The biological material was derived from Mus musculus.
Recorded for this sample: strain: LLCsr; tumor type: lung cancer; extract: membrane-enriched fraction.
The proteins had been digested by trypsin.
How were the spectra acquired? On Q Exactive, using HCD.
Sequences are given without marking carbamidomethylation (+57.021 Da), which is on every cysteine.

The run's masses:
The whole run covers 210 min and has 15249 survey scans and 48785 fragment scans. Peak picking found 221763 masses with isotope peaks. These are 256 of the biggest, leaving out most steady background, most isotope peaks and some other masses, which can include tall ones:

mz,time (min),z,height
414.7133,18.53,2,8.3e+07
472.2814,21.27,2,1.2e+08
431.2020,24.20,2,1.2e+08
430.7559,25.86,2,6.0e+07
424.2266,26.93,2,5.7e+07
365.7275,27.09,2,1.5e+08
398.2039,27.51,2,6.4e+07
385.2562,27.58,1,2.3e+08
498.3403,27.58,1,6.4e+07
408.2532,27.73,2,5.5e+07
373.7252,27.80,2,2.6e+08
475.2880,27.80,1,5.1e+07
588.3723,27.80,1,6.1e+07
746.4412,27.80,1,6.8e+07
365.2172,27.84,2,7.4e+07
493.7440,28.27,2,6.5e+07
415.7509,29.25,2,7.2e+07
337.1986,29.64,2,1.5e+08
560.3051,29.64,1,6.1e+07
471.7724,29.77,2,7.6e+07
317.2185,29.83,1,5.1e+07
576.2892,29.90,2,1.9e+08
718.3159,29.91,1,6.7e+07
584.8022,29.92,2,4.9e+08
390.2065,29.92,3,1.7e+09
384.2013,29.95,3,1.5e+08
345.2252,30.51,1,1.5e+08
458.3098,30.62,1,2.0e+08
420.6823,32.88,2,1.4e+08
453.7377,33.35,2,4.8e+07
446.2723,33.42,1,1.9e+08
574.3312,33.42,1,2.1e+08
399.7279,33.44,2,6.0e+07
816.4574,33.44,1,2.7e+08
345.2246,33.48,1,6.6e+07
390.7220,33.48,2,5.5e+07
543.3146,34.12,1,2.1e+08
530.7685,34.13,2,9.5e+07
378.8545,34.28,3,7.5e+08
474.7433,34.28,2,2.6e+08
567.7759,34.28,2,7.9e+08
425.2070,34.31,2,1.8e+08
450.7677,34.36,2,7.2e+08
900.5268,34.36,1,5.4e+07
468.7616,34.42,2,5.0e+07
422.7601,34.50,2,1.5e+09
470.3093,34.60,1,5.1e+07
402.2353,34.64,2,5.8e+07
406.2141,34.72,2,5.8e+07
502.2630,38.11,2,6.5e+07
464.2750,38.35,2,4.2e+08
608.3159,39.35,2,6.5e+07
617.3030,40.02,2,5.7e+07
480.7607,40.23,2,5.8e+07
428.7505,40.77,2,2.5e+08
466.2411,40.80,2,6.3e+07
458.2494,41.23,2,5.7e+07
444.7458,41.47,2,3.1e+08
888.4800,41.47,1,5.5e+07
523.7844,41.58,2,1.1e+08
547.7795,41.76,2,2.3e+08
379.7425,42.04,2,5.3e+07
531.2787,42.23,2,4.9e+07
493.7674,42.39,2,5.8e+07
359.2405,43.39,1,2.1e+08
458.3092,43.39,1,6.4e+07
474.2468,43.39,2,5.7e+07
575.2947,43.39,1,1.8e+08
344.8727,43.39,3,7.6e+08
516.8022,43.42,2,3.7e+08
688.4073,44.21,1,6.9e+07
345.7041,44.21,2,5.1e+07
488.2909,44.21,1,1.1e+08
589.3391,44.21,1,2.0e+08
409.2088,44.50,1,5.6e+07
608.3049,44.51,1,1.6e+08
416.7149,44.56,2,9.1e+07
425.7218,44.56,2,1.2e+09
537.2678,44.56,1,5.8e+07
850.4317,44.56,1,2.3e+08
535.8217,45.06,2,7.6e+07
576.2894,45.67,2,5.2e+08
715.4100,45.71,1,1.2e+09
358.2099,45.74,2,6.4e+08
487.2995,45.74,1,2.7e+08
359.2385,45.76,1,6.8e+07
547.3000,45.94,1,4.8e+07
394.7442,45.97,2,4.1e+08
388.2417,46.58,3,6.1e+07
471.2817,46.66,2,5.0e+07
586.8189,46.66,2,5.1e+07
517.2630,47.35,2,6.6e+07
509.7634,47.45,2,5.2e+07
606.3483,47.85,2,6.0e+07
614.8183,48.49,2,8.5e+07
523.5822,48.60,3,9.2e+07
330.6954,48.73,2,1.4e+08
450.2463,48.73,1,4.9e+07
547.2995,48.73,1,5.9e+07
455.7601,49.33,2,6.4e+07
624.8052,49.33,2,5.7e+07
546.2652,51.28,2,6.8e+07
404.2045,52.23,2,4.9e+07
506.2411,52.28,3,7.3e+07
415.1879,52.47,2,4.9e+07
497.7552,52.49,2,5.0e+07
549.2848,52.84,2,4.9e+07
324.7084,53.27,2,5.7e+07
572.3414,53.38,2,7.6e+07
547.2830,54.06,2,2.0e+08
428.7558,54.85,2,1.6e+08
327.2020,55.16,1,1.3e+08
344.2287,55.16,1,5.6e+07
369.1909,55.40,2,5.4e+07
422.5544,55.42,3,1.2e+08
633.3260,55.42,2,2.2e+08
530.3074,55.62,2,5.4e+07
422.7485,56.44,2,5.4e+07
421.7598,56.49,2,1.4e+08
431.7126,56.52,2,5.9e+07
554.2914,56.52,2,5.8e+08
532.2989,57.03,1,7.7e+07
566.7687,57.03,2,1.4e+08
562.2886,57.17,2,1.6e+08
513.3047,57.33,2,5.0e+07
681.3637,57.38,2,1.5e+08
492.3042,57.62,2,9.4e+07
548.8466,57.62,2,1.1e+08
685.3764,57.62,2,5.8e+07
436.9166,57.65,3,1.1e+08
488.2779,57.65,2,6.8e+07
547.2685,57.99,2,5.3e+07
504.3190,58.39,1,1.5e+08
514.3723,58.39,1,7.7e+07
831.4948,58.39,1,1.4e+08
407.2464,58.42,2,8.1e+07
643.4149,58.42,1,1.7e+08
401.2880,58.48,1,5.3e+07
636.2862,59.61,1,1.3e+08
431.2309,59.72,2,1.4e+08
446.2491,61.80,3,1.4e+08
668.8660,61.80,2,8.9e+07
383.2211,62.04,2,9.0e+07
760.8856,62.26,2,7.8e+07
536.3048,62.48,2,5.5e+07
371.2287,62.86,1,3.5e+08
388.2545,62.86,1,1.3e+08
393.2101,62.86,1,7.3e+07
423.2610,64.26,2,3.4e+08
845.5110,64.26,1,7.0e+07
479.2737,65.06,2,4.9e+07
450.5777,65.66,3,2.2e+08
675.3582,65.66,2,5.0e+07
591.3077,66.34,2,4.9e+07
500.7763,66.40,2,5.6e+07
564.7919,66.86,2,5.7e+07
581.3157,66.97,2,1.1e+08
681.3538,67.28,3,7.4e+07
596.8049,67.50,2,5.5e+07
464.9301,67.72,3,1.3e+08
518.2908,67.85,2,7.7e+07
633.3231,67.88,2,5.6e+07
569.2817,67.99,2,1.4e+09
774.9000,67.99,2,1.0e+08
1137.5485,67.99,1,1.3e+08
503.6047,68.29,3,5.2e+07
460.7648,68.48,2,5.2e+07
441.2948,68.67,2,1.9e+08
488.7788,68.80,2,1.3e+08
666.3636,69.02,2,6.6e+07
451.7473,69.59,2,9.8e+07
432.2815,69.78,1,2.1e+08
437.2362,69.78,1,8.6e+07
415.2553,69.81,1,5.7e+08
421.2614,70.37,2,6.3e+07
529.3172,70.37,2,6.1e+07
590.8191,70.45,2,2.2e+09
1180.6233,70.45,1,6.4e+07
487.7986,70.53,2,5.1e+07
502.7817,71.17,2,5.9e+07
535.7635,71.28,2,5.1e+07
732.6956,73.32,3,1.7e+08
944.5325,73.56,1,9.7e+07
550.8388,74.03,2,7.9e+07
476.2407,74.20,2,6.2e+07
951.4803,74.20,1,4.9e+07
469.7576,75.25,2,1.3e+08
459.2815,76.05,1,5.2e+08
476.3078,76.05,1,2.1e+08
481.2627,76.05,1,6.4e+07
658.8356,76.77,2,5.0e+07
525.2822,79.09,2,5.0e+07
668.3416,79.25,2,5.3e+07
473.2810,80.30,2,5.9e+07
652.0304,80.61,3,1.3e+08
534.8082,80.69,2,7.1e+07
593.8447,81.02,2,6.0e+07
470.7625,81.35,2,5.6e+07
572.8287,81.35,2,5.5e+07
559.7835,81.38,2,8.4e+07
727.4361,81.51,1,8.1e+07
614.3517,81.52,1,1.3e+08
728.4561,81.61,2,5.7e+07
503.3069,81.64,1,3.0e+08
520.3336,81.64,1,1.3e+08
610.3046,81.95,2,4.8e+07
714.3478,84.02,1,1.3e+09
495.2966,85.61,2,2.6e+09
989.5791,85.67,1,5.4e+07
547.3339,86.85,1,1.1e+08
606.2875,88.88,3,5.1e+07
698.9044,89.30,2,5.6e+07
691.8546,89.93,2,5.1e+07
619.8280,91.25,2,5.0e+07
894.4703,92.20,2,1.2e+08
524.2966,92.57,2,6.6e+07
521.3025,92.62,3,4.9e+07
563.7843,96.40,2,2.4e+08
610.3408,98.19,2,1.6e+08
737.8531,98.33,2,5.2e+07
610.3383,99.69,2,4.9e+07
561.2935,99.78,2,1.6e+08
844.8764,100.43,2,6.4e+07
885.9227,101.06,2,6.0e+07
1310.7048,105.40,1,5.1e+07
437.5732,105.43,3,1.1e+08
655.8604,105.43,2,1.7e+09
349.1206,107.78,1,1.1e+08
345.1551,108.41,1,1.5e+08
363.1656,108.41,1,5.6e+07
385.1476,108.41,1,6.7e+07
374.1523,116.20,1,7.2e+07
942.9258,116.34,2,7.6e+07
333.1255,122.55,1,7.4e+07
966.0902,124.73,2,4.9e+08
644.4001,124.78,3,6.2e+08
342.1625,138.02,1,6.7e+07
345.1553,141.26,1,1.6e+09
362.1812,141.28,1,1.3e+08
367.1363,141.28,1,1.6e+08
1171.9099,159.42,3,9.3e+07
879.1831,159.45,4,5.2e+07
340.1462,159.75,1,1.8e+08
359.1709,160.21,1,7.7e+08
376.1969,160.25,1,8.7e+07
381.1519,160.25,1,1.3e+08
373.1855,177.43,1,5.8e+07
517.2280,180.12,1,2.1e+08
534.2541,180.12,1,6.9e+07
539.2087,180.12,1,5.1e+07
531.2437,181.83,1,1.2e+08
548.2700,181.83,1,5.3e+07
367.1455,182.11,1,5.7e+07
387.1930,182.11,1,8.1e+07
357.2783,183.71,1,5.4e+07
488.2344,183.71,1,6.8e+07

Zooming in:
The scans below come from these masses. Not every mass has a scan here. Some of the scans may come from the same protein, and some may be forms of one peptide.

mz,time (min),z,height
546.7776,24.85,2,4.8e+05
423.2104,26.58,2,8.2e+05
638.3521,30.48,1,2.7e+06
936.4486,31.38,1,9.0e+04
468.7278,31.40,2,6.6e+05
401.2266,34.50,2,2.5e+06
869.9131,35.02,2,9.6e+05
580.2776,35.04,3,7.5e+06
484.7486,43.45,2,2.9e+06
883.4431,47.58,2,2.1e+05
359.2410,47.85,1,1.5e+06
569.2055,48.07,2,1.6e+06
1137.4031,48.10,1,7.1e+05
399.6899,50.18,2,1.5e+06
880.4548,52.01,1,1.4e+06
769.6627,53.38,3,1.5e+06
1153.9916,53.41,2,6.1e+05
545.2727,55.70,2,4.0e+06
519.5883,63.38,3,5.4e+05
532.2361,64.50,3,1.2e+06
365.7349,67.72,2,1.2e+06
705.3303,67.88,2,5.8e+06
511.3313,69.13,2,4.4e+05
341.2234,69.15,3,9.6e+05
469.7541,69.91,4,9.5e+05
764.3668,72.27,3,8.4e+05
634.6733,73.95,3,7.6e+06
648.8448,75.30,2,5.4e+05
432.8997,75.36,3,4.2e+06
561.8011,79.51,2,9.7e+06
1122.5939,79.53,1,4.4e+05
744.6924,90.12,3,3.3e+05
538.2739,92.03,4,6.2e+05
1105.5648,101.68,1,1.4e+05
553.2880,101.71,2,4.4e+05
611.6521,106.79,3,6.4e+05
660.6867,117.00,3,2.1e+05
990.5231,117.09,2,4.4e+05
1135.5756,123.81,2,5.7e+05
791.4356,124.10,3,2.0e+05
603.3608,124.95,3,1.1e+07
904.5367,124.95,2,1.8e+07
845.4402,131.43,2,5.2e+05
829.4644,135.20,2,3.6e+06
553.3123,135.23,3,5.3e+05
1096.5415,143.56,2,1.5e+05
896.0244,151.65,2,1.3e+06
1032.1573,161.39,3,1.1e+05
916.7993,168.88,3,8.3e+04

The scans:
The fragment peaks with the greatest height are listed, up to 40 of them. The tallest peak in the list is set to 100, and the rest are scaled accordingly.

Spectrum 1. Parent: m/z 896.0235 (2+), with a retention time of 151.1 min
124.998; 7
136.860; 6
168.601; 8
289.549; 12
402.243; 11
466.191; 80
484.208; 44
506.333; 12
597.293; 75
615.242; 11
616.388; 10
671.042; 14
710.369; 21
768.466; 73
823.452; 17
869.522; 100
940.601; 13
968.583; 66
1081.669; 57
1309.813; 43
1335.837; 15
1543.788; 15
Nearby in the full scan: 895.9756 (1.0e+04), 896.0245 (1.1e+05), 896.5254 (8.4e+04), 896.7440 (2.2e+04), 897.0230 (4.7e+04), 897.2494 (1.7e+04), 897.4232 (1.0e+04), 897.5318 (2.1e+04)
Explained peaks: 402.243: y3 | 466.191: b5-18 | 484.208: b5 | 597.293: b6 | 710.369: b7 | 768.466: y7 | 823.452: b8 | 869.522: y8 | 968.583: y9 | 1081.669: y10
Proposed sequence: (-17.03)-QLDSGLLLVTGPLVINR
Confidence: strong, 90%
Alternative assignments: -
Protein: Large ribosomal subunit protein eL6 (Rpl6, P47911)

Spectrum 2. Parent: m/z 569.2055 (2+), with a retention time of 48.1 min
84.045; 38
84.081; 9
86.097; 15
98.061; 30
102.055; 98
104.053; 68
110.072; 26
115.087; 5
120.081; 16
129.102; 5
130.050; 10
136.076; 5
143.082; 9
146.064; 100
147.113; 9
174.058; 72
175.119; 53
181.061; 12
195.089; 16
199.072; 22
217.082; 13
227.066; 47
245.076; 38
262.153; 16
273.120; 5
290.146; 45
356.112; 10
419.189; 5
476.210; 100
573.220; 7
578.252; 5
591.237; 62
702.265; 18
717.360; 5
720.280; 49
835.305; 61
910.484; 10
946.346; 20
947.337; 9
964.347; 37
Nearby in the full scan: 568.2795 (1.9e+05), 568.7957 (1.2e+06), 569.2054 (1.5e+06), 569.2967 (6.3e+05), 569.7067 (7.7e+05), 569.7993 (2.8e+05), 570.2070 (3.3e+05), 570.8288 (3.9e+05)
Explained peaks: 84.045: Imm-E-18 | 102.055: Imm-E | 104.053: Imm-M | 146.064: a1 | 174.058: b1 | 175.119: y1 | 217.082: internal-ED-28 | 227.066: internal-ED-18 | 245.076: internal-ED | 273.120: y2-17 | 290.146: y2 | 419.189: y3 | 476.210: y4 | 591.237: y5 | 702.265: y6-18 | 720.280: y6 | 835.305: y7 | 946.346: y8-18 | 964.347: y8
Proposed sequence: (+42.01)-MEDEDGEDR
Confidence: very strong, 99%
Alternative assignments: -
Protein: Lysosomal dipeptide transporter MFSD1 (Mfsd1, Q9DC37)

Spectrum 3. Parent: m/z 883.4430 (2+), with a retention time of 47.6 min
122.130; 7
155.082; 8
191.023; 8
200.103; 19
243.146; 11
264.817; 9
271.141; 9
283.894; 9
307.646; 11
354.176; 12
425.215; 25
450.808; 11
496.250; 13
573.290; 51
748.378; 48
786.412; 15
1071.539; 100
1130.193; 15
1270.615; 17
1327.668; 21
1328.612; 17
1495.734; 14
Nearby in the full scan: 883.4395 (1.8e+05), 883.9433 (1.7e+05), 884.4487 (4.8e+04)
Explained peaks: no ion series assigned
Proposed sequence: unknown

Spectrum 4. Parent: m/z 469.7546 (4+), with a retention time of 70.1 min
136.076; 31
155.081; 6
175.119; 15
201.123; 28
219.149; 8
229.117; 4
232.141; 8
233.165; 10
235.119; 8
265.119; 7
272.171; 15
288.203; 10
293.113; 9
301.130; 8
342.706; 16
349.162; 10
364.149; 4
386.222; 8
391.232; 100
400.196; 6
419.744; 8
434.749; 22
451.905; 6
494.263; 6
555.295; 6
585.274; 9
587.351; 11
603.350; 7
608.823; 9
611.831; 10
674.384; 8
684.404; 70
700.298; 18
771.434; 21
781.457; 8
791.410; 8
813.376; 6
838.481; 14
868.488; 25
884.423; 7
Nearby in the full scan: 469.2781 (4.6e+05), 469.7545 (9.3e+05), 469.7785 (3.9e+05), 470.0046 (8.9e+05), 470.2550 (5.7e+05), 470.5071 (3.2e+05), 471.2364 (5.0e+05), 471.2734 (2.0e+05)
Explained peaks: 136.076: Imm-Y | 175.119: y1 | 233.165: a2 | 288.203: y2 | 349.162: internal-HPN | 386.222: y7^2+ | 400.196: internal-VYH | 434.749: y8^2+ | 451.905: y12^3+ | 603.350: y5 | 608.823: y11^2+ | 674.384: y6 | 771.434: y7 | 868.488: y8
Proposed sequence: LFVYHPNHPPASEVLR
Confidence: very strong, 99%
Alternative assignments: -
Protein: Serum paraoxonase/arylesterase 2 (Pon2, Q62086)

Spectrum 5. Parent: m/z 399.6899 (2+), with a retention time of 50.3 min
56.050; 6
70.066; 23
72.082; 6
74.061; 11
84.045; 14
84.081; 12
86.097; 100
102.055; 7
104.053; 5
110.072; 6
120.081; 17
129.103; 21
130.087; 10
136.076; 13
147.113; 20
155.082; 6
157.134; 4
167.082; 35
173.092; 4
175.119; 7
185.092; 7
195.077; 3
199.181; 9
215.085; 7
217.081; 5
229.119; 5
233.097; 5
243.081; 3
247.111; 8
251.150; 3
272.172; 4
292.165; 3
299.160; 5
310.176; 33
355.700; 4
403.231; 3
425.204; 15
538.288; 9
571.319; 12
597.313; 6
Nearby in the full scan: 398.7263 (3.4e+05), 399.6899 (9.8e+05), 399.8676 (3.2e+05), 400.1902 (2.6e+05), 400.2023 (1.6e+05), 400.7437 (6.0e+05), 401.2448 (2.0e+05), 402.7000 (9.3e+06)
Explained peaks: no ion series assigned
Proposed sequence: no confident match

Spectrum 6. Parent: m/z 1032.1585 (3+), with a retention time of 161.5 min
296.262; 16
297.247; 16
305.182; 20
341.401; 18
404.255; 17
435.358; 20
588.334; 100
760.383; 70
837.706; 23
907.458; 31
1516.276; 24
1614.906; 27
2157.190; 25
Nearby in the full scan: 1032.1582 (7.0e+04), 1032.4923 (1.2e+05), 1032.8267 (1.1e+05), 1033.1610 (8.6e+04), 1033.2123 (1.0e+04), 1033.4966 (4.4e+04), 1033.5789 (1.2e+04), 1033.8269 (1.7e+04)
Explained peaks: 305.182: y3 | 588.334: y6 | 760.383: y8 | 907.458: y9
Proposed sequence: ILMEMGEFFQVQDDYLDLFGDPSVTGK
Confidence: weak, 60%
Alternative assignments: -
Protein: Farnesyl pyrophosphate synthase (Fdps, Q920E5), if the peptide is right

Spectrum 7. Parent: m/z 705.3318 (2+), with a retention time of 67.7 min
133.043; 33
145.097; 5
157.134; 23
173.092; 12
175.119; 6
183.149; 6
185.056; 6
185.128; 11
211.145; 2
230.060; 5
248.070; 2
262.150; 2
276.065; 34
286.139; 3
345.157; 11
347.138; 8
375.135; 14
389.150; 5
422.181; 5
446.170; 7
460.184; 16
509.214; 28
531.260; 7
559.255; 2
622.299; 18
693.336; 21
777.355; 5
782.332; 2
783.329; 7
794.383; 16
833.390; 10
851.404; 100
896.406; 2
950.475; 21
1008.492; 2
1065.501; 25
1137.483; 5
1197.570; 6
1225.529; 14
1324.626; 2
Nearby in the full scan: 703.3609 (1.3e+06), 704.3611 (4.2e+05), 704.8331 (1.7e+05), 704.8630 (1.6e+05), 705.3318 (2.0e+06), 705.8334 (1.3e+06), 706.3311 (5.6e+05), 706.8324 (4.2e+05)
Explained peaks: 133.043: Imm-C(cam) | 145.097: internal-TA-28 | 157.134: a2 | 173.092: internal-TA | 175.119: y1 | 185.128: b2 | 230.060: internal-SC-18 | 248.070: internal-SC | 262.150: y2 | 276.065: internal-CD | 345.157: b3 | 375.135: internal-CDV | 389.150: internal-LCD | 422.181: y3 | 460.184: b4 | 509.214: y4 | 531.260: a5 | 559.255: b5 | 622.299: y5 | 693.336: y6 | 777.355: y7-17 | 794.383: y7 | 833.390: y8-18 | 851.404: y8 | 950.475: y9 | 1065.501: y10 | 1225.529: y11
Proposed sequence: ALCDVGTAISCSR
Confidence: very strong, 99%
Alternative assignments: -
Protein: Vitamin K epoxide reductase complex subunit 1 (Vkorc1, Q9CRC0)

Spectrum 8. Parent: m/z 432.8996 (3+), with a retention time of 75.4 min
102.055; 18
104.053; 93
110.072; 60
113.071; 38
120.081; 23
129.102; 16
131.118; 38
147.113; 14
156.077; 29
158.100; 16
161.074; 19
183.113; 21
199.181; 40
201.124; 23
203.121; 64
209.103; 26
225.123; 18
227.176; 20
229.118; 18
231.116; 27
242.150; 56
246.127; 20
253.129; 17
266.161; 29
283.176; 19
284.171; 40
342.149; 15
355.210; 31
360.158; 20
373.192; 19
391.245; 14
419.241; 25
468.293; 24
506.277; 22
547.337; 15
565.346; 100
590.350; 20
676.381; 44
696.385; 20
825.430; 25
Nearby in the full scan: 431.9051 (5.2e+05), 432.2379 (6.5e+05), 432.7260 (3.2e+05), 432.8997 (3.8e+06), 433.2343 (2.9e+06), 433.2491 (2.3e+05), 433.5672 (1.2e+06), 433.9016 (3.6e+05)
Explained peaks: 102.055: Imm-E | 104.053: Imm-M | 110.072: Imm-H | 129.102: y1-18 | 147.113: y1 | 201.124: internal-VE-28 | 203.121: internal-MV-28 | 209.103: internal-AH | 225.123: b2-17 | 229.118: internal-VE | 231.116: internal-MV | 242.150: b2 | 266.161: y2-18 | 283.176: y5^2+ | 284.171: y2 | 342.149: internal-MVE-18 | 355.210: y3 | 360.158: internal-MVE | 373.192: b3 | 419.241: internal-PLAH | 468.293: y4 | 565.346: y5 | 696.385: y6 | 825.430: y7
Proposed sequence: LQMVEMPLAHK
Confidence: very strong, 99%
Alternative assignments: -
Protein: Serpin H1 (Serpinh1, P19324)

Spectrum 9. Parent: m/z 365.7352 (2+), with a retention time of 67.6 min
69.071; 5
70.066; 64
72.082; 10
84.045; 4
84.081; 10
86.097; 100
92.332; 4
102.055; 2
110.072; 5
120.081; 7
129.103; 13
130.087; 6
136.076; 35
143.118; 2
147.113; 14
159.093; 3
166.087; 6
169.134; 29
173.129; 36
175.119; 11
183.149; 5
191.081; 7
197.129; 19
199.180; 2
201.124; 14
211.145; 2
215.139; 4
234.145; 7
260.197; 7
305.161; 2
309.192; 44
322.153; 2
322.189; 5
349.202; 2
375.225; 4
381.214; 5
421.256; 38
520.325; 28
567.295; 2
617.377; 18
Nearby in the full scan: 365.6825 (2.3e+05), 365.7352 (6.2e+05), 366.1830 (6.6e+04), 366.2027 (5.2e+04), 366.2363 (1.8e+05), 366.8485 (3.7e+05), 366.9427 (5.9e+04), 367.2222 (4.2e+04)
Explained peaks: no ion series assigned
Proposed sequence: unknown

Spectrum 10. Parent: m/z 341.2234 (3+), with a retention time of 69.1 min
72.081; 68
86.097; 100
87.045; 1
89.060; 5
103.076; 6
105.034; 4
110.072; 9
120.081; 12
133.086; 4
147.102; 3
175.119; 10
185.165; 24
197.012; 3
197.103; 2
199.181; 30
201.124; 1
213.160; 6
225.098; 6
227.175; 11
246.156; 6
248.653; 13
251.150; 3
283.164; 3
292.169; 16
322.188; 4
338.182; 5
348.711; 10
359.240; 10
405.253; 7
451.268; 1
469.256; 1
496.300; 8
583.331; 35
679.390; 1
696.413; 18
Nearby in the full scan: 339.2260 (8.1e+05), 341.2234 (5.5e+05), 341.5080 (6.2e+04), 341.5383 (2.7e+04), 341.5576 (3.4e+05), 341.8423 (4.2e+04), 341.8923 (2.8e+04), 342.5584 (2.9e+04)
Explained peaks: 72.081: Imm-V | 86.097: Imm-L/I | 110.072: Imm-H | 175.119: y1 | 185.165: a2 | 197.103: internal-SH-28 | 199.181: internal-LL-28 | 201.124: internal-LS | 213.160: b2 | 225.098: internal-SH | 227.175: internal-LL | 246.156: y2 | 248.653: y4^2+ | 251.150: internal-HL | 283.164: y5-18^2+ | 292.169: y5^2+ | 322.188: internal-HLA | 338.182: internal-LSH | 348.711: y6^2+ | 359.240: y3 | 405.253: y7^2+ | 451.268: internal-LLSH | 496.300: y4 | 583.331: y5 | 679.390: y6-17 | 696.413: y6
Proposed sequence: VLLLSHLAR
Confidence: very strong, 99%
Alternative assignments: -
Protein: Translocation protein SEC63 homolog (Sec63, Q8VHE0)

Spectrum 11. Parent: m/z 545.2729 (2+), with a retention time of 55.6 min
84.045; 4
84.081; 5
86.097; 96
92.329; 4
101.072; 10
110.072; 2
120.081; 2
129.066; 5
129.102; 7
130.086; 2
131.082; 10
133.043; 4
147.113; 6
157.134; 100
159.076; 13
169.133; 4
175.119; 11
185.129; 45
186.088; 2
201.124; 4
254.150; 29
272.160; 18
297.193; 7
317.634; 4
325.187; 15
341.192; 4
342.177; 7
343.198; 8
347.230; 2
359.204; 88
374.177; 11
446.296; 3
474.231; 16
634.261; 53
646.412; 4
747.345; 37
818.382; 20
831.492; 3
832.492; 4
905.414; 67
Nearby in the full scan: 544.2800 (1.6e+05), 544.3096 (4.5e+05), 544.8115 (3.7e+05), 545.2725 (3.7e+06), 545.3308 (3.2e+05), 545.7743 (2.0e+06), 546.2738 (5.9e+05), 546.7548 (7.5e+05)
Explained peaks: 86.097: Imm-L/I | 131.082: internal-SA-28 | 133.043: Imm-C(cam) | 157.134: a2 | 159.076: internal-SA | 175.119: y1 | 185.129: b2 | 201.124: internal-LS | 254.150: b3-18 | 272.160: b3 | 317.634: y5^2+ | 325.187: b4-18 | 341.192: y3-18 | 342.177: y3-17 | 343.198: b4 | 359.204: y3 | 374.177: y6^2+ | 474.231: y4 | 634.261: y5 | 747.345: y6 | 818.382: y7 | 905.414: y8
Proposed sequence: ALSALCDPSR
Confidence: very strong, 99%
Alternative assignments: -
Protein: Lysosomal dipeptide transporter MFSD1 (Mfsd1, Q9DC37)

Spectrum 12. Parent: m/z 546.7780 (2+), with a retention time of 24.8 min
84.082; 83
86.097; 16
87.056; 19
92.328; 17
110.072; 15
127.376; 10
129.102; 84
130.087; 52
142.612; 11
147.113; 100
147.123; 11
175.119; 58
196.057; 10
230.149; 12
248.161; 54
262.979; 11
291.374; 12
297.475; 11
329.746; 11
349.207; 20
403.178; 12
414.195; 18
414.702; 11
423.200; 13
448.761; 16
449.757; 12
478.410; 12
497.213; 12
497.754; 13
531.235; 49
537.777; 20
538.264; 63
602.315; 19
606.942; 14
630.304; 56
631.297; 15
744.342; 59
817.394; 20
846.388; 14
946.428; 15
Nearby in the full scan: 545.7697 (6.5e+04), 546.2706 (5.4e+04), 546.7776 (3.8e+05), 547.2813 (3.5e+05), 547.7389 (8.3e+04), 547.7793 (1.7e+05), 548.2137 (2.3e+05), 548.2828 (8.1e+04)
Explained peaks: 84.082: Imm-K-17 | 87.056: Imm-N | 129.102: y1-18 | 130.087: y1-17 | 147.113: y1 | 230.149: y2-18 | 248.161: y2 | 349.207: y3 | 403.178: b3 | 414.195: b7-18^2+ | 423.200: b7^2+ | 531.235: b4 | 537.777: parent-18^2+ | 538.264: parent-17^2+ | 630.304: b5 | 744.342: b6
Proposed sequence: RDMQVNTTK
Confidence: very strong, 99%
Alternative assignments: -
Protein: Lysosomal dipeptide transporter MFSD1 (Mfsd1, Q9DC37)

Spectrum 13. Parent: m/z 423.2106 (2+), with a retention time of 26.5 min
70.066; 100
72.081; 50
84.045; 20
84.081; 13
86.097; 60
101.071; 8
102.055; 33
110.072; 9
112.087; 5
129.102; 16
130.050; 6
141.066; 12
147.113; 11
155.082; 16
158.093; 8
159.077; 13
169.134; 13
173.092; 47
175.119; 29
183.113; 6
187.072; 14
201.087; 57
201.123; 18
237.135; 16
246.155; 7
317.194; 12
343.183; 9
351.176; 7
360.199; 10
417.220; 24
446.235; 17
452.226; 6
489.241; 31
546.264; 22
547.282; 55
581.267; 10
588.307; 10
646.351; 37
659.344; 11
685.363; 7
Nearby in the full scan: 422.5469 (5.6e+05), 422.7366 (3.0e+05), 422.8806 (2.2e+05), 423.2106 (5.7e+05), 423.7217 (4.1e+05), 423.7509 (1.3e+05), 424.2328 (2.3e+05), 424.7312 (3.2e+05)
Explained peaks: 84.045: Imm-E-18 | 86.097: Imm-L/I | 101.071: Imm-Q | 102.055: Imm-E | 112.087: Imm-R-17 | 158.093: y1-17 | 159.077: a2 | 175.119: y1 | 187.072: b2 | 417.220: y3 | 546.264: y4 | 659.344: y5
Proposed sequence: ADLENQR
Confidence: very strong, 98%
Alternative assignments: -
Protein: Ras-related protein R-Ras (Rras, P10833)

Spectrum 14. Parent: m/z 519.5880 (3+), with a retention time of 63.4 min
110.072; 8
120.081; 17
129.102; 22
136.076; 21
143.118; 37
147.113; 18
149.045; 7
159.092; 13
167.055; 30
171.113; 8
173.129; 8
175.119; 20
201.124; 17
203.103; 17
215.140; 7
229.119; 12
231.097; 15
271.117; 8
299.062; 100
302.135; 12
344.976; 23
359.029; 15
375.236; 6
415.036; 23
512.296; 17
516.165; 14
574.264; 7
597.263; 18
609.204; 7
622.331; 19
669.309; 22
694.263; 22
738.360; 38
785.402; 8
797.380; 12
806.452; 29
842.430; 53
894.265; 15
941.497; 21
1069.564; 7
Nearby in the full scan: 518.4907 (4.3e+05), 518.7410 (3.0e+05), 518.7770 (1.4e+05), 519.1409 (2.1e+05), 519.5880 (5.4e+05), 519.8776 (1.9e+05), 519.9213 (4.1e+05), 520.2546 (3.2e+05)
Explained peaks: 110.072: Imm-H | 159.092: Imm-W | 175.119: y1 | 201.124: a2 | 229.119: b2 | 375.236: y3 | 512.296: y4 | 785.402: y6 | 842.430: y7 | 941.497: y8 | 1069.564: y10
Proposed sequence: LDDGSGAVGSWHTVR
Confidence: very strong, 99%
Alternative assignments: -
Protein: Cell adhesion molecule-related/down-regulated by oncogenes (Cdon, Q32MD9)

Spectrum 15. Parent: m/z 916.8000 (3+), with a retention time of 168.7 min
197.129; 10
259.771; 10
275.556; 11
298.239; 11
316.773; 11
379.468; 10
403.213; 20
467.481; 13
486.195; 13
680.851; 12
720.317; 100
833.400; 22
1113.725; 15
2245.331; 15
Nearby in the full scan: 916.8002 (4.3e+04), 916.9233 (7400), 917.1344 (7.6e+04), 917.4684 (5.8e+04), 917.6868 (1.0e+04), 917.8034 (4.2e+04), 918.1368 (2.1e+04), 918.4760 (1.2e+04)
Explained peaks: 197.129: internal-PV | 403.213: y3 | 486.195: b5 | 720.317: y6 | 833.400: y7
Proposed sequence: DNGQAPFTIIPVFSDLSILGMEPMR
Confidence: weak, 60%
Alternative assignments: -
Protein: NPC intracellular cholesterol transporter 1 (Npc1, O35604), if the peptide is right

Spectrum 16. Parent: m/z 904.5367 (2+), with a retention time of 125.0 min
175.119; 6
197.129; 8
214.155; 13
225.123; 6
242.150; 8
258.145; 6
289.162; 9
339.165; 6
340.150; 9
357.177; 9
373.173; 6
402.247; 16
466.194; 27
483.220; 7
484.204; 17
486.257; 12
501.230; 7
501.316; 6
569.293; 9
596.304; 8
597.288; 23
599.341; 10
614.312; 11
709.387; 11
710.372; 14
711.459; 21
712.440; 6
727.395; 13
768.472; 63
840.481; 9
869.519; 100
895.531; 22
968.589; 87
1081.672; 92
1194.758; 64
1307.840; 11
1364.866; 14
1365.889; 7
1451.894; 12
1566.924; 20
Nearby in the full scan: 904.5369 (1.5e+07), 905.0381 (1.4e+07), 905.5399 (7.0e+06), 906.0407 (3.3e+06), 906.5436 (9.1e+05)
Relative to scan 1, this peptide measures about 17.03 Da heavier. Shared peaks include scan 1's y3, y7, y8, y9 and y10. Moved by the same mass: scan 1's b5 to 501.230, b6 to 614.312, b7 to 727.395, b8 to 840.481.
Explained peaks: 175.119: y1 | 214.155: a2 | 225.123: b2-17 | 242.150: b2 | 258.145: internal-SGL | 289.162: y2 | 339.165: b3-18 | 340.150: b3-17 | 357.177: b3 | 373.173: internal-LDSG | 402.247: y3 | 483.220: b5-18 | 484.204: b5-17 | 501.230: b5 | 501.316: y4 | 596.304: b6-18 | 597.288: b6-17 | 614.312: b6 | 709.387: b7-18 | 710.372: b7-17 | 727.395: b7 | 768.472: y7 | 840.481: b8 | 869.519: y8 | 895.531: parent-18^2+ | 968.589: y9 | 1081.672: y10 | 1194.758: y11 | 1307.840: y12 | 1364.866: y13 | 1451.894: y14 | 1566.924: y15
Proposed sequence: QLDSGLLLVTGPLVINR
Confidence: very strong, 99%
Alternative assignments: -
Protein: Large ribosomal subunit protein eL6 (Rpl6, P47911)

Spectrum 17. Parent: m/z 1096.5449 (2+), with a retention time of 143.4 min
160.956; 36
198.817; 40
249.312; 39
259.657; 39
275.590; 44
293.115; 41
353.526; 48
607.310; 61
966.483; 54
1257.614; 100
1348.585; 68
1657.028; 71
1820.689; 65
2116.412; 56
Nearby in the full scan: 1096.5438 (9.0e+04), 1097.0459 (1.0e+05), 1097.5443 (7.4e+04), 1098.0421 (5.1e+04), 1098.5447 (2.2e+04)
Explained peaks: 293.115: b2 | 607.310: y5 | 966.483: y8 | 1257.614: y11
Proposed sequence: YEEVMAVLGSFPYVTMDIK
Confidence: weak, 60%
Alternative assignments: -
Protein: Translocation protein SEC63 homolog (Sec63, Q8VHE0), if the peptide is right

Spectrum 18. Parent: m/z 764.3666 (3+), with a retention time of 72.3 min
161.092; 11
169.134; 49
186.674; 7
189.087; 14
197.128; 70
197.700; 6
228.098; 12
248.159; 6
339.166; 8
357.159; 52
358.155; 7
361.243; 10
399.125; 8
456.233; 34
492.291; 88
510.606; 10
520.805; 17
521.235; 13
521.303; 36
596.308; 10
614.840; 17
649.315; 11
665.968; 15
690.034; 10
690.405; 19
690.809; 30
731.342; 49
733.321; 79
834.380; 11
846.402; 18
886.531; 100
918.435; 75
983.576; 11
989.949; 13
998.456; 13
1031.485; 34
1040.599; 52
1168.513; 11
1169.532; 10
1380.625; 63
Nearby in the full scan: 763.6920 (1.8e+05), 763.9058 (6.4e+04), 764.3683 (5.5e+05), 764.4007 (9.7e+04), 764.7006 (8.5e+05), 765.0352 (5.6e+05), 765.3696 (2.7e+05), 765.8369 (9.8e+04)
Explained peaks: 161.092: internal-ST-28 | 169.134: a2 | 189.087: internal-ST | 197.128: b2 | 357.159: internal-PVC | 358.155: y6-18^2+ | 456.233: b4 | 521.235: y4 | 665.968: y18^3+ | 690.809: y12^2+ | 731.342: y13-18^2+ | 733.321: y6 | 834.380: y15^2+ | 846.402: y7 | 918.435: y17^2+ | 989.949: y18-17^2+ | 998.456: y18^2+ | 1031.485: y9 | 1380.625: y12
Proposed sequence: VPVCPASTVPDHGQLPDDCVK
Confidence: strong, 90%
Alternative assignments: -
Protein: Cell adhesion molecule-related/down-regulated by oncogenes (Cdon, Q32MD9)

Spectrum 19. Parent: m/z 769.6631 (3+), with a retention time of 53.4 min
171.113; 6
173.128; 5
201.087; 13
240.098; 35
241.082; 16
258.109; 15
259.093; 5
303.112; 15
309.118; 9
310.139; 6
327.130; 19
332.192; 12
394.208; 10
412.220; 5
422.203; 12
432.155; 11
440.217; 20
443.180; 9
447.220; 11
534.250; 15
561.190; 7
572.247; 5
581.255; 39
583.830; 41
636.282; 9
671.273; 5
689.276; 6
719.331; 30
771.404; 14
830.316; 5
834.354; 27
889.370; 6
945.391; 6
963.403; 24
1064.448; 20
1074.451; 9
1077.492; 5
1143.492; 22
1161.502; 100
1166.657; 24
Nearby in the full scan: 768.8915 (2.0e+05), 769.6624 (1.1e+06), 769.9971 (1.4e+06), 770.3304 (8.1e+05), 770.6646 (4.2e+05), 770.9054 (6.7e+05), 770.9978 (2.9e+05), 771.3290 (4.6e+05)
Explained peaks: 201.087: internal-AE | 240.098: b2-18 | 241.082: b2-17 | 258.109: b2 | 259.093: internal-EE | 303.112: internal-CAA | 327.130: b3-18 | 332.192: y3 | 432.155: internal-CAAE | 440.217: b4-18 | 443.180: internal-PTED | 447.220: y4 | 534.250: y5 | 572.247: y11-18^2+ | 581.255: y11^2+ | 636.282: y12-18^2+ | 719.331: y7 | 834.354: y8 | 889.370: b8 | 945.391: y9-18 | 963.403: y9 | 1064.448: y10 | 1143.492: y11-18 | 1161.502: y11
Proposed sequence: EQSICAAEEQPTEDGQSDANK
Confidence: very strong, 99%
Alternative assignments: -
Protein: Translocation protein SEC63 homolog (Sec63, Q8VHE0)

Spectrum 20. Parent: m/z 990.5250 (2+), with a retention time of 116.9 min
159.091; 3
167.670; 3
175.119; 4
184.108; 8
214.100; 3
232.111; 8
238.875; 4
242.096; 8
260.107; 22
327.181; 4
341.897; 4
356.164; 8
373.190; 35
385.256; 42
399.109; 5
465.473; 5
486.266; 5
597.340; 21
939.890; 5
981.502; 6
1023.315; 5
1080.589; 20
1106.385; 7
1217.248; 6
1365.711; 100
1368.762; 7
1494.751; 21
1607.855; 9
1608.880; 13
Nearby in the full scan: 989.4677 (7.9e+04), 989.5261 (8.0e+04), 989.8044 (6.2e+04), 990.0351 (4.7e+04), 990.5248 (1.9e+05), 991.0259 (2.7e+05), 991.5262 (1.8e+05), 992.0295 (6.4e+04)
Explained peaks: 175.119: y1 | 232.111: a2 | 242.096: b2-18 | 260.107: b2 | 356.164: b3-17 | 373.190: b3 | 385.256: y3 | 486.266: b4 | 597.340: y5 | 981.502: parent-18^2+ | 1080.589: y9 | 1365.711: y12 | 1494.751: y13 | 1607.855: y14
Proposed sequence: QMIIEPTSPCLLPDPLR
Confidence: very strong, 99%
Alternative assignments: -
Protein: Mitochondrial import inner membrane translocase subunit TIM50 (Timm50, Q9D880)

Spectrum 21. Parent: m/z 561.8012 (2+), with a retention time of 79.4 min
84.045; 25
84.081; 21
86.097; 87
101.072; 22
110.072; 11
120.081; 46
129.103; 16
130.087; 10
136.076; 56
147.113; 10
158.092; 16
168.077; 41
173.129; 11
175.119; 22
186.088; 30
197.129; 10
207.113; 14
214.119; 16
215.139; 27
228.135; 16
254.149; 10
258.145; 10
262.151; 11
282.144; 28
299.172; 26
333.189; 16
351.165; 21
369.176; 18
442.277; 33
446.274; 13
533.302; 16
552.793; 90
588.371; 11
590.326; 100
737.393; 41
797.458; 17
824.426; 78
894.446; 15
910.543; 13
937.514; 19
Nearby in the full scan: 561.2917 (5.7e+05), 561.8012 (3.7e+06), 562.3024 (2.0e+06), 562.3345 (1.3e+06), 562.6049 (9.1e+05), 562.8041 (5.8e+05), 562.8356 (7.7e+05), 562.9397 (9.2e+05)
Explained peaks: 84.045: Imm-Q-17 | 86.097: Imm-L/I | 101.072: a1 | 120.081: Imm-F | 158.092: a2 | 168.077: b2-18 | 175.119: y1 | 186.088: b2 | 258.145: internal-GLS | 262.151: y2 | 282.144: b3-17 | 299.172: b3 | 333.189: y3 | 369.176: b4-17 | 446.274: y4 | 533.302: y5 | 552.793: parent-18^2+ | 590.326: y6 | 737.393: y7 | 824.426: y8 | 937.514: y9
Proposed sequence: QGLSFGSLASR
Confidence: very strong, 99%
Alternative assignments: -
Protein: Mitochondrial import inner membrane translocase subunit TIM50 (Timm50, Q9D880)

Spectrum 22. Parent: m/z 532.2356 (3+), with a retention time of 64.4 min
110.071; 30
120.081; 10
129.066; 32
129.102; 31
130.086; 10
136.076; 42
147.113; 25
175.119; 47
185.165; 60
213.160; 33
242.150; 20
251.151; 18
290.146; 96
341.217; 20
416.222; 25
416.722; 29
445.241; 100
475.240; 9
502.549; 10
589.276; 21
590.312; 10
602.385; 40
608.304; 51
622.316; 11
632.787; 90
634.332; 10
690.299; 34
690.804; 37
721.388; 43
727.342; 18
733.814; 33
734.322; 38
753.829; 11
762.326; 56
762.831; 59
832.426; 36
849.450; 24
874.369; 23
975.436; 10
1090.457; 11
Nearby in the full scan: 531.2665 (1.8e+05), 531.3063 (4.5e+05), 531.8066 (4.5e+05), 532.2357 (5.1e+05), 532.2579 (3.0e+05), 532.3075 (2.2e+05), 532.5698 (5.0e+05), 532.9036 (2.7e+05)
Explained peaks: 120.081: Imm-F | 129.066: b2 | 175.119: y1 | 290.146: y2 | 589.276: y9^2+ | 632.787: y10^2+ | 690.299: y11^2+ | 690.804: y11^2+ isotope | 733.814: y12^2+ | 734.322: y12^2+ isotope | 762.326: y13^2+ | 762.831: y13^2+ isotope | 874.369: y7
Proposed sequence: AGSDSFRPGEWDDR
Confidence: very strong, 99%
Alternative assignments: -
Protein: Protein lifeguard 3 (Tmbim1, Q8BJZ3)

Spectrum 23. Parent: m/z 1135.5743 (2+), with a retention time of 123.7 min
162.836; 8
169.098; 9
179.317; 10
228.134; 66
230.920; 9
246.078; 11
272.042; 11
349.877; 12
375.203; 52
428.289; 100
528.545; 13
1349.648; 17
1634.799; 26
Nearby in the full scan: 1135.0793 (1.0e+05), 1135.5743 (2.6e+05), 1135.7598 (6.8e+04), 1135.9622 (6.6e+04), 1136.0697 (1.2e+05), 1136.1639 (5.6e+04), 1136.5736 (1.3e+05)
Explained peaks: 169.098: internal-PA | 228.134: b2 | 375.203: b3 | 428.289: y4 | 1349.648: y11 | 1634.799: y14
Proposed sequence: VQFFIGDLCNQQDLYPALK via the M+1 peak
Confidence: strong, 90%
Alternative assignments: -
Protein: Sterol-4-alpha-carboxylate 3-dehydrogenase, decarboxylating (Nsdhl, Q9R1J0)

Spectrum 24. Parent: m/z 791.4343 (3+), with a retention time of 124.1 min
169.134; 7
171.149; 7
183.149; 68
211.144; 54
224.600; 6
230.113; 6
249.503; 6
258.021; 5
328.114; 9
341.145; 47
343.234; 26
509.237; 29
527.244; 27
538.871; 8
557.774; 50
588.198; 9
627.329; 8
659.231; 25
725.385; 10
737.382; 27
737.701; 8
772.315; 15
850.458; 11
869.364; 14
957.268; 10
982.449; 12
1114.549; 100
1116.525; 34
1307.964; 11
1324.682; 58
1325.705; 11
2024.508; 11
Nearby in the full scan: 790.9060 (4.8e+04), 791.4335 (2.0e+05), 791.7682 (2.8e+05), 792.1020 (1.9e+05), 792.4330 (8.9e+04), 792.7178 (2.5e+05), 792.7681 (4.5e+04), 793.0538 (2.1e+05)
Explained peaks: 171.149: a2 | 328.114: internal-PDD | 341.145: internal-PNE | 343.234: y3 | 527.244: internal-PNESV | 557.774: y10^2+ | 588.198: internal-PDDME | 659.231: internal-PDDMEA | 725.385: b7 | 1114.549: y10 | 1324.682: y12
Proposed sequence: VVPNESVPIIPIPDDMEAIPVK
Confidence: weak, 60%
Alternative assignments: -
Protein: Receptor-type tyrosine-protein phosphatase gamma (Ptprg, Q05909), if the peptide is right

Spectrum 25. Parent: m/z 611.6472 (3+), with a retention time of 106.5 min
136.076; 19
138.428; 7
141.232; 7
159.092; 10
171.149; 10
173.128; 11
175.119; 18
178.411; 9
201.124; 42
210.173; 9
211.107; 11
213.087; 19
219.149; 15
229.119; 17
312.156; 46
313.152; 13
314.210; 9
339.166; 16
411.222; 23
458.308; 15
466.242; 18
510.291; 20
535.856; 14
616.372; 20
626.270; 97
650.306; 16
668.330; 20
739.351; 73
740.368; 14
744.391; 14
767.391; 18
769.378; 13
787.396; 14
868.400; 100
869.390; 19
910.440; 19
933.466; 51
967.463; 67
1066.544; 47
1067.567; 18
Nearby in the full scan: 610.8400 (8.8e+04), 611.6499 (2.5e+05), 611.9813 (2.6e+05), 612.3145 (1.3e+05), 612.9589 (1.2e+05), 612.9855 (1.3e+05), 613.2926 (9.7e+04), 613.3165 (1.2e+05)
Explained peaks: 136.076: Imm-Y | 175.119: y1 | 201.124: a2 | 211.107: b2-18 | 213.087: internal-PD | 229.119: b2 | 312.156: internal-PDV | 339.166: b3-18 | 411.222: internal-PDVV | 466.242: y3 | 510.291: internal-PDVVV | 626.270: y4 | 650.306: b6-18 | 668.330: b6 | 739.351: y5 | 767.391: b7 | 868.400: y6 | 967.463: y7 | 1066.544: y8
Proposed sequence: EVQPDVVVVELCQYR
Confidence: very strong, 99%
Alternative assignments: -
Protein: TraB domain-containing protein (Trabd, Q99JY4)

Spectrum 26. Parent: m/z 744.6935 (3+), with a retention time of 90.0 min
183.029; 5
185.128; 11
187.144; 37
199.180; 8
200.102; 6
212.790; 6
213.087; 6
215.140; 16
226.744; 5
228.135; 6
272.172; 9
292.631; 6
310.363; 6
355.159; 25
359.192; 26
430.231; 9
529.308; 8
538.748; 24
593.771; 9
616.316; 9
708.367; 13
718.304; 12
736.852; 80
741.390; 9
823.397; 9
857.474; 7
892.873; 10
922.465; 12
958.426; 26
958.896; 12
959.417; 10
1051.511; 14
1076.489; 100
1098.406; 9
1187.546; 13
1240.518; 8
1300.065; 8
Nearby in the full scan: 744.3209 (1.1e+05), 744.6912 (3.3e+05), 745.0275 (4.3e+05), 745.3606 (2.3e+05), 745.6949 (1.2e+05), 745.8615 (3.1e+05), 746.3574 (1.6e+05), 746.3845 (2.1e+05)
Explained peaks: 187.144: a2 | 215.140: b2 | 355.159: internal-QPE | 359.192: y3 | 430.231: y4 | 538.748: y9^2+ | 593.771: y10-18^2+ | 616.316: b6 | 718.304: internal-PEQYEA | 1076.489: y9
Proposed sequence: TLAQAMLNNAQPEQYEAPDK
Confidence: strong, 90%
Alternative assignments: -
Protein: Transportin-1 (Tnpo1, Q8BFY9)

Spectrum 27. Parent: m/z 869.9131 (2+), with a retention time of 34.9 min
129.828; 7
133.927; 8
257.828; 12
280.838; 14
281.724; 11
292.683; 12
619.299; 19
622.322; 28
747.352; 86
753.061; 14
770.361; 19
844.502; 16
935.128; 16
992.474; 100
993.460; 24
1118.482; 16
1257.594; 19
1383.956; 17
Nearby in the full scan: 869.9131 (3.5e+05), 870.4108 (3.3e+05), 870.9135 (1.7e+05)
Explained peaks: 619.299: b6 | 622.322: y6 | 747.352: b7 | 770.361: y15^2+ | 992.474: y10 | 1257.594: y12
Proposed sequence: AQGPQHQPGSEGPSYAK
Confidence: strong, 90%
Alternative assignments: -
Protein: Mitochondrial import inner membrane translocase subunit TIM50 (Timm50, Q9D880)

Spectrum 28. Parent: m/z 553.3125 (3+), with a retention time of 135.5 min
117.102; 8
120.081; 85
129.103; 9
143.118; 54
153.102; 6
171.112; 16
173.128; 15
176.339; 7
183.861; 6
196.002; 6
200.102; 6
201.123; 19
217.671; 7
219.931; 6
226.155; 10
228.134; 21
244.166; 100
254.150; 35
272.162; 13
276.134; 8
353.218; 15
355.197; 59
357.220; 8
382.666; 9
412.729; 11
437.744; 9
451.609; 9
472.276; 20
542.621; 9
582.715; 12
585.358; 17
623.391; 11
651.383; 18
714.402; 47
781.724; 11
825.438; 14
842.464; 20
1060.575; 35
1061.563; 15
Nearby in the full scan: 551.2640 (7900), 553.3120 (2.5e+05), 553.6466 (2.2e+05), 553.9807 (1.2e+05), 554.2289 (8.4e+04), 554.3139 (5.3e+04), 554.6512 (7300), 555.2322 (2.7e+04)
Explained peaks: 120.081: Imm-F | 129.103: y1-18 | 143.118: a2 | 153.102: b2-18 | 171.112: b2 | 173.128: internal-TV-28 | 200.102: internal-QA | 201.123: internal-TV | 226.155: y2-18 | 228.134: internal-VQ | 244.166: y2 | 254.150: b3-18 | 272.162: b3 | 276.134: internal-FQ | 353.218: b4-18 | 355.197: y3-18 | 412.729: y7-18^2+ | 472.276: y4 | 585.358: y5 | 651.383: b7-18 | 714.402: y6 | 825.438: y7-17 | 842.464: y7 | 1060.575: y9
Proposed sequence: GLTVVQAFQELVEPK
Confidence: very strong, 99%
Alternative assignments: -
Protein: Farnesyl pyrophosphate synthase (Fdps, Q920E5)

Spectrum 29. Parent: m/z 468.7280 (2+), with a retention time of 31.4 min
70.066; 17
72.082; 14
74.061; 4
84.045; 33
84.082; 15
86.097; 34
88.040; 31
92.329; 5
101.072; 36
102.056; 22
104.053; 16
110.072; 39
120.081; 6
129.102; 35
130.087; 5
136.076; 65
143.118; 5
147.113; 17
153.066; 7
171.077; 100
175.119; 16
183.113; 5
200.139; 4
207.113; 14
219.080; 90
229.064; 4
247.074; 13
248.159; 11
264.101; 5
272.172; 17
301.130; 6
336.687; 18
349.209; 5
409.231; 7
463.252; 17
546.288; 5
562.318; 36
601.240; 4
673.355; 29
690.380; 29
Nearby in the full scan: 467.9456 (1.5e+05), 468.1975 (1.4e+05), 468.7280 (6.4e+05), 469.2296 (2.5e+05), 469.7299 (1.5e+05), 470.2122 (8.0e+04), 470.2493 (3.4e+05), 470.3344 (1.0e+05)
Relative to scan 12, this peptide measures about 156.10 Da lighter. Recurring here: that scan's y1, y2 and y3. Shifted by that mass: scan 12's b3 to 247.074 (b2 here).
Explained peaks: 72.082: Imm-V | 74.061: Imm-T | 84.045: Imm-Q-17 | 84.082: Imm-K-17 | 88.040: a1 | 101.072: Imm-Q | 104.053: Imm-M | 129.102: y1-18 | 130.087: y1-17 | 147.113: y1 | 219.080: a2 | 229.064: b2-18 | 247.074: b2 | 248.159: y2 | 336.687: y6-18^2+ | 349.209: y3 | 463.252: y4 | 562.318: y5 | 673.355: y6-17 | 690.380: y6
Proposed sequence: DMQVNTTK
Confidence: very strong, 99%
Alternative assignments: -
Protein: Lysosomal dipeptide transporter MFSD1 (Mfsd1, Q9DC37)

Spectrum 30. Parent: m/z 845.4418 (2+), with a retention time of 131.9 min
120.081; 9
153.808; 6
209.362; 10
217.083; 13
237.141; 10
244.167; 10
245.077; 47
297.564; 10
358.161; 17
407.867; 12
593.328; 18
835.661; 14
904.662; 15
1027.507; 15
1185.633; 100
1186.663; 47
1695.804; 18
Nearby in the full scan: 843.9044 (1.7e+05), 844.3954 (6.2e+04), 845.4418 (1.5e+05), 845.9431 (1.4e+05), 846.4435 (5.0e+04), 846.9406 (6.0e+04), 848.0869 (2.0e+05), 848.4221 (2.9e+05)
Explained peaks: 120.081: Imm-F | 217.083: a2 | 245.077: b2 | 358.161: b3 | 593.328: y11^2+ | 1185.633: y11
Proposed sequence: DEIFPADLVLLSSDR
Confidence: weak, 60%
Alternative assignments: -
Protein: Phospholipid-transporting ATPase IF (Atp11b, Q6DFW5), if the peptide is right

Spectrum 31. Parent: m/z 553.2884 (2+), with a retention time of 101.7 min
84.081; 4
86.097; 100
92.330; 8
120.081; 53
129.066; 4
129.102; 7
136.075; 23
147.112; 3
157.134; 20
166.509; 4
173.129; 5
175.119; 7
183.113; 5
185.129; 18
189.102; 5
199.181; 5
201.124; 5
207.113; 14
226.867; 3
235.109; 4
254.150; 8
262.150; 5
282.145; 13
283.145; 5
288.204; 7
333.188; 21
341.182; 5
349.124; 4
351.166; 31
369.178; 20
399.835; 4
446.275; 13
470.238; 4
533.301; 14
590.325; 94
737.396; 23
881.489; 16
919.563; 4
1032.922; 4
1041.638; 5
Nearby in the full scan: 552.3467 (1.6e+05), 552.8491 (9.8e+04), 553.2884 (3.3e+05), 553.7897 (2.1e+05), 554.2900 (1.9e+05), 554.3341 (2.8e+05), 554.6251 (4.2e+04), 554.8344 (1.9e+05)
Against scan 21, the neutral mass is about 17.03 Da lighter. Shared peaks include scan 21's y1, y2, y3, y4, y5, y6 and y7. Shifted by that mass: that scan's b3 to 282.145.
Explained peaks: 86.097: Imm-L/I | 120.081: Imm-F | 157.134: internal-LA-28 | 173.129: internal-LS-28 | 175.119: y1 | 183.113: internal-LS-18 | 185.129: internal-LA | 201.124: internal-LS | 207.113: internal-SF-28 | 235.109: internal-SF | 254.150: a3 | 262.150: y2 | 282.145: b3 | 333.188: y3 | 341.182: a4 | 351.166: b4-18 | 369.178: b4 | 446.275: y4 | 533.301: y5 | 590.325: y6 | 737.396: y7
Proposed sequence: (-17.03)-QGLSFGSLASR
Confidence: very strong, 99%
Alternative assignments: -
Protein: Mitochondrial import inner membrane translocase subunit TIM50 (Timm50, Q9D880)

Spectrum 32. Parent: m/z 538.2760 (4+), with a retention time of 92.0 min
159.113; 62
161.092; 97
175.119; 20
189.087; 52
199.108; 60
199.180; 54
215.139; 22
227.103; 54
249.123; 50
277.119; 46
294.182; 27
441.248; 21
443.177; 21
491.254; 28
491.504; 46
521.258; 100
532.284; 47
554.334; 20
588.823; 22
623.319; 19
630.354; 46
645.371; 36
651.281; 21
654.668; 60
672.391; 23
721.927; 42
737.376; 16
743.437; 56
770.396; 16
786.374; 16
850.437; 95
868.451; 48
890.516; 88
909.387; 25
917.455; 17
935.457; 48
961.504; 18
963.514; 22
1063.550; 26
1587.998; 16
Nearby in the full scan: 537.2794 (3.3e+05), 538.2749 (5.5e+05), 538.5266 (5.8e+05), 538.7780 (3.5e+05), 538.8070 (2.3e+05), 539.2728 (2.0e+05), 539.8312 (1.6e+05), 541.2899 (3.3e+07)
Explained peaks: 161.092: a2 | 189.087: b2 | 294.182: y2 | 441.248: y3 | 443.177: internal-PESE | 491.254: y16^4+ | 491.504: y16^4+ isotope | 532.284: y8^2+ | 554.334: y4 | 588.823: y9^2+ | 645.371: y10^2+ | 654.668: y16^3+ | 868.451: y14^2+ | 917.455: y7-18 | 935.457: y7 | 1063.550: y8
Proposed sequence: TSPESETELIKEHDLFFK
Confidence: very strong, 99%
Alternative assignments: -
Protein: Phospholipid-transporting ATPase IF (Atp11b, Q6DFW5)

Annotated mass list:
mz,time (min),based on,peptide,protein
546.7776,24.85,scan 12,RDMQVNTTK,Mfsd1
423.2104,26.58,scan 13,ADLENQR,Rras
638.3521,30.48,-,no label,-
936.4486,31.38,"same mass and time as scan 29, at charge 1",DMQVNTTK,Mfsd1
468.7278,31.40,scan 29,DMQVNTTK,Mfsd1
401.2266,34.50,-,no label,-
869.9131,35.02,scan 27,AQGPQHQPGSEGPSYAK,Timm50
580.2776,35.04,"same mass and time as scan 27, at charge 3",AQGPQHQPGSEGPSYAK,Timm50
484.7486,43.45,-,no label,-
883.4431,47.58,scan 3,no label,-
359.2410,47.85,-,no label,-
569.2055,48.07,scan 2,(+42.01)-MEDEDGEDR,Mfsd1
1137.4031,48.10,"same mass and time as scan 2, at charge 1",(+42.01)-MEDEDGEDR,Mfsd1
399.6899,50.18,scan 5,no label,-
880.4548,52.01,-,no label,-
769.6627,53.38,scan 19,EQSICAAEEQPTEDGQSDANK,Sec63
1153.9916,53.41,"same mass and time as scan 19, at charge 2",EQSICAAEEQPTEDGQSDANK,Sec63
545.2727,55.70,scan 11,ALSALCDPSR,Mfsd1
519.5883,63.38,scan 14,LDDGSGAVGSWHTVR,Cdon
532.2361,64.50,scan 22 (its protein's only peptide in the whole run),AGSDSFRPGEWDDR,Tmbim1 (rests on one peptide)
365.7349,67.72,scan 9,no label,-
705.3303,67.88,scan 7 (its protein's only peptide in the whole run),ALCDVGTAISCSR,Vkorc1 (rests on one peptide)
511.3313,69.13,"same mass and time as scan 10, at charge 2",VLLLSHLAR,Sec63
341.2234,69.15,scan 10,VLLLSHLAR,Sec63
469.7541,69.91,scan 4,LFVYHPNHPPASEVLR,Pon2
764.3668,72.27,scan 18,VPVCPASTVPDHGQLPDDCVK,Cdon
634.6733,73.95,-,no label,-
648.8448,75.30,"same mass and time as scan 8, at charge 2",LQMVEMPLAHK,Serpinh1
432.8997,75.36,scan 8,LQMVEMPLAHK,Serpinh1
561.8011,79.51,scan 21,QGLSFGSLASR,Timm50
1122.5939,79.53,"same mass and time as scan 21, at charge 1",QGLSFGSLASR,Timm50
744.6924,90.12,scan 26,TLAQAMLNNAQPEQYEAPDK,Tnpo1
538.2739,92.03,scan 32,TSPESETELIKEHDLFFK,Atp11b
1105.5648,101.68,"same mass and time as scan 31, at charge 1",(-17.03)-QGLSFGSLASR,Timm50
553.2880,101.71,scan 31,(-17.03)-QGLSFGSLASR,Timm50
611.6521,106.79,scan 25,EVQPDVVVVELCQYR,Trabd
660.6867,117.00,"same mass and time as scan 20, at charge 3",QMIIEPTSPCLLPDPLR,Timm50
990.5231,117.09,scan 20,QMIIEPTSPCLLPDPLR,Timm50
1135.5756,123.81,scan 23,VQFFIGDLCNQQDLYPALK via the M+1 peak,Nsdhl
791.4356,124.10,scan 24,VVPNESVPIIPIPDDMEAIPVK (uncertain),"Ptprg, if the peptide is right"
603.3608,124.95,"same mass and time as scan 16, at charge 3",QLDSGLLLVTGPLVINR,Rpl6
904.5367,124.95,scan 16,QLDSGLLLVTGPLVINR,Rpl6
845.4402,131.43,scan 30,DEIFPADLVLLSSDR (uncertain),"Atp11b, if the peptide is right"
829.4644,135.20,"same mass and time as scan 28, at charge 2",GLTVVQAFQELVEPK,Fdps
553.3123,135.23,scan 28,GLTVVQAFQELVEPK,Fdps
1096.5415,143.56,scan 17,YEEVMAVLGSFPYVTMDIK (uncertain),"Sec63, if the peptide is right"
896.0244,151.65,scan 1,(-17.03)-QLDSGLLLVTGPLVINR,Rpl6
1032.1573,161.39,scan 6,ILMEMGEFFQVQDDYLDLFGDPSVTGK (uncertain),"Fdps, if the peptide is right"
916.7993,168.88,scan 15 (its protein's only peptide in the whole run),DNGQAPFTIIPVFSDLSILGMEPMR (uncertain),"Npc1, if the peptide is right (rests on one peptide)"

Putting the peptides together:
- Scans 2, 11, 12 and 29: 4 peptides of Lysosomal dipeptide transporter MFSD1 (Mfsd1, Q9DC37). These scans cover residues 1-9, 28-37 and 71-79 of its 464 residues.
- Scans 10 and 19: 2 peptides of Translocation protein SEC63 homolog (Sec63, Q8VHE0). These scans cover residues 303-311 and 486-506 of its 760 residues. Scan 17 may belong here too.
- Scans 14 and 18: 2 peptides of Cell adhesion molecule-related/down-regulated by oncogenes (Cdon, Q32MD9). These scans cover residues 614-628 and 1143-1163 of its 1250 residues.
- Scans 20, 21, 27 and 31: 3 peptides of Mitochondrial import inner membrane translocase subunit TIM50 (Timm50, Q9D880). These scans cover residues 48-64, 124-140 and 335-345 of its 353 residues.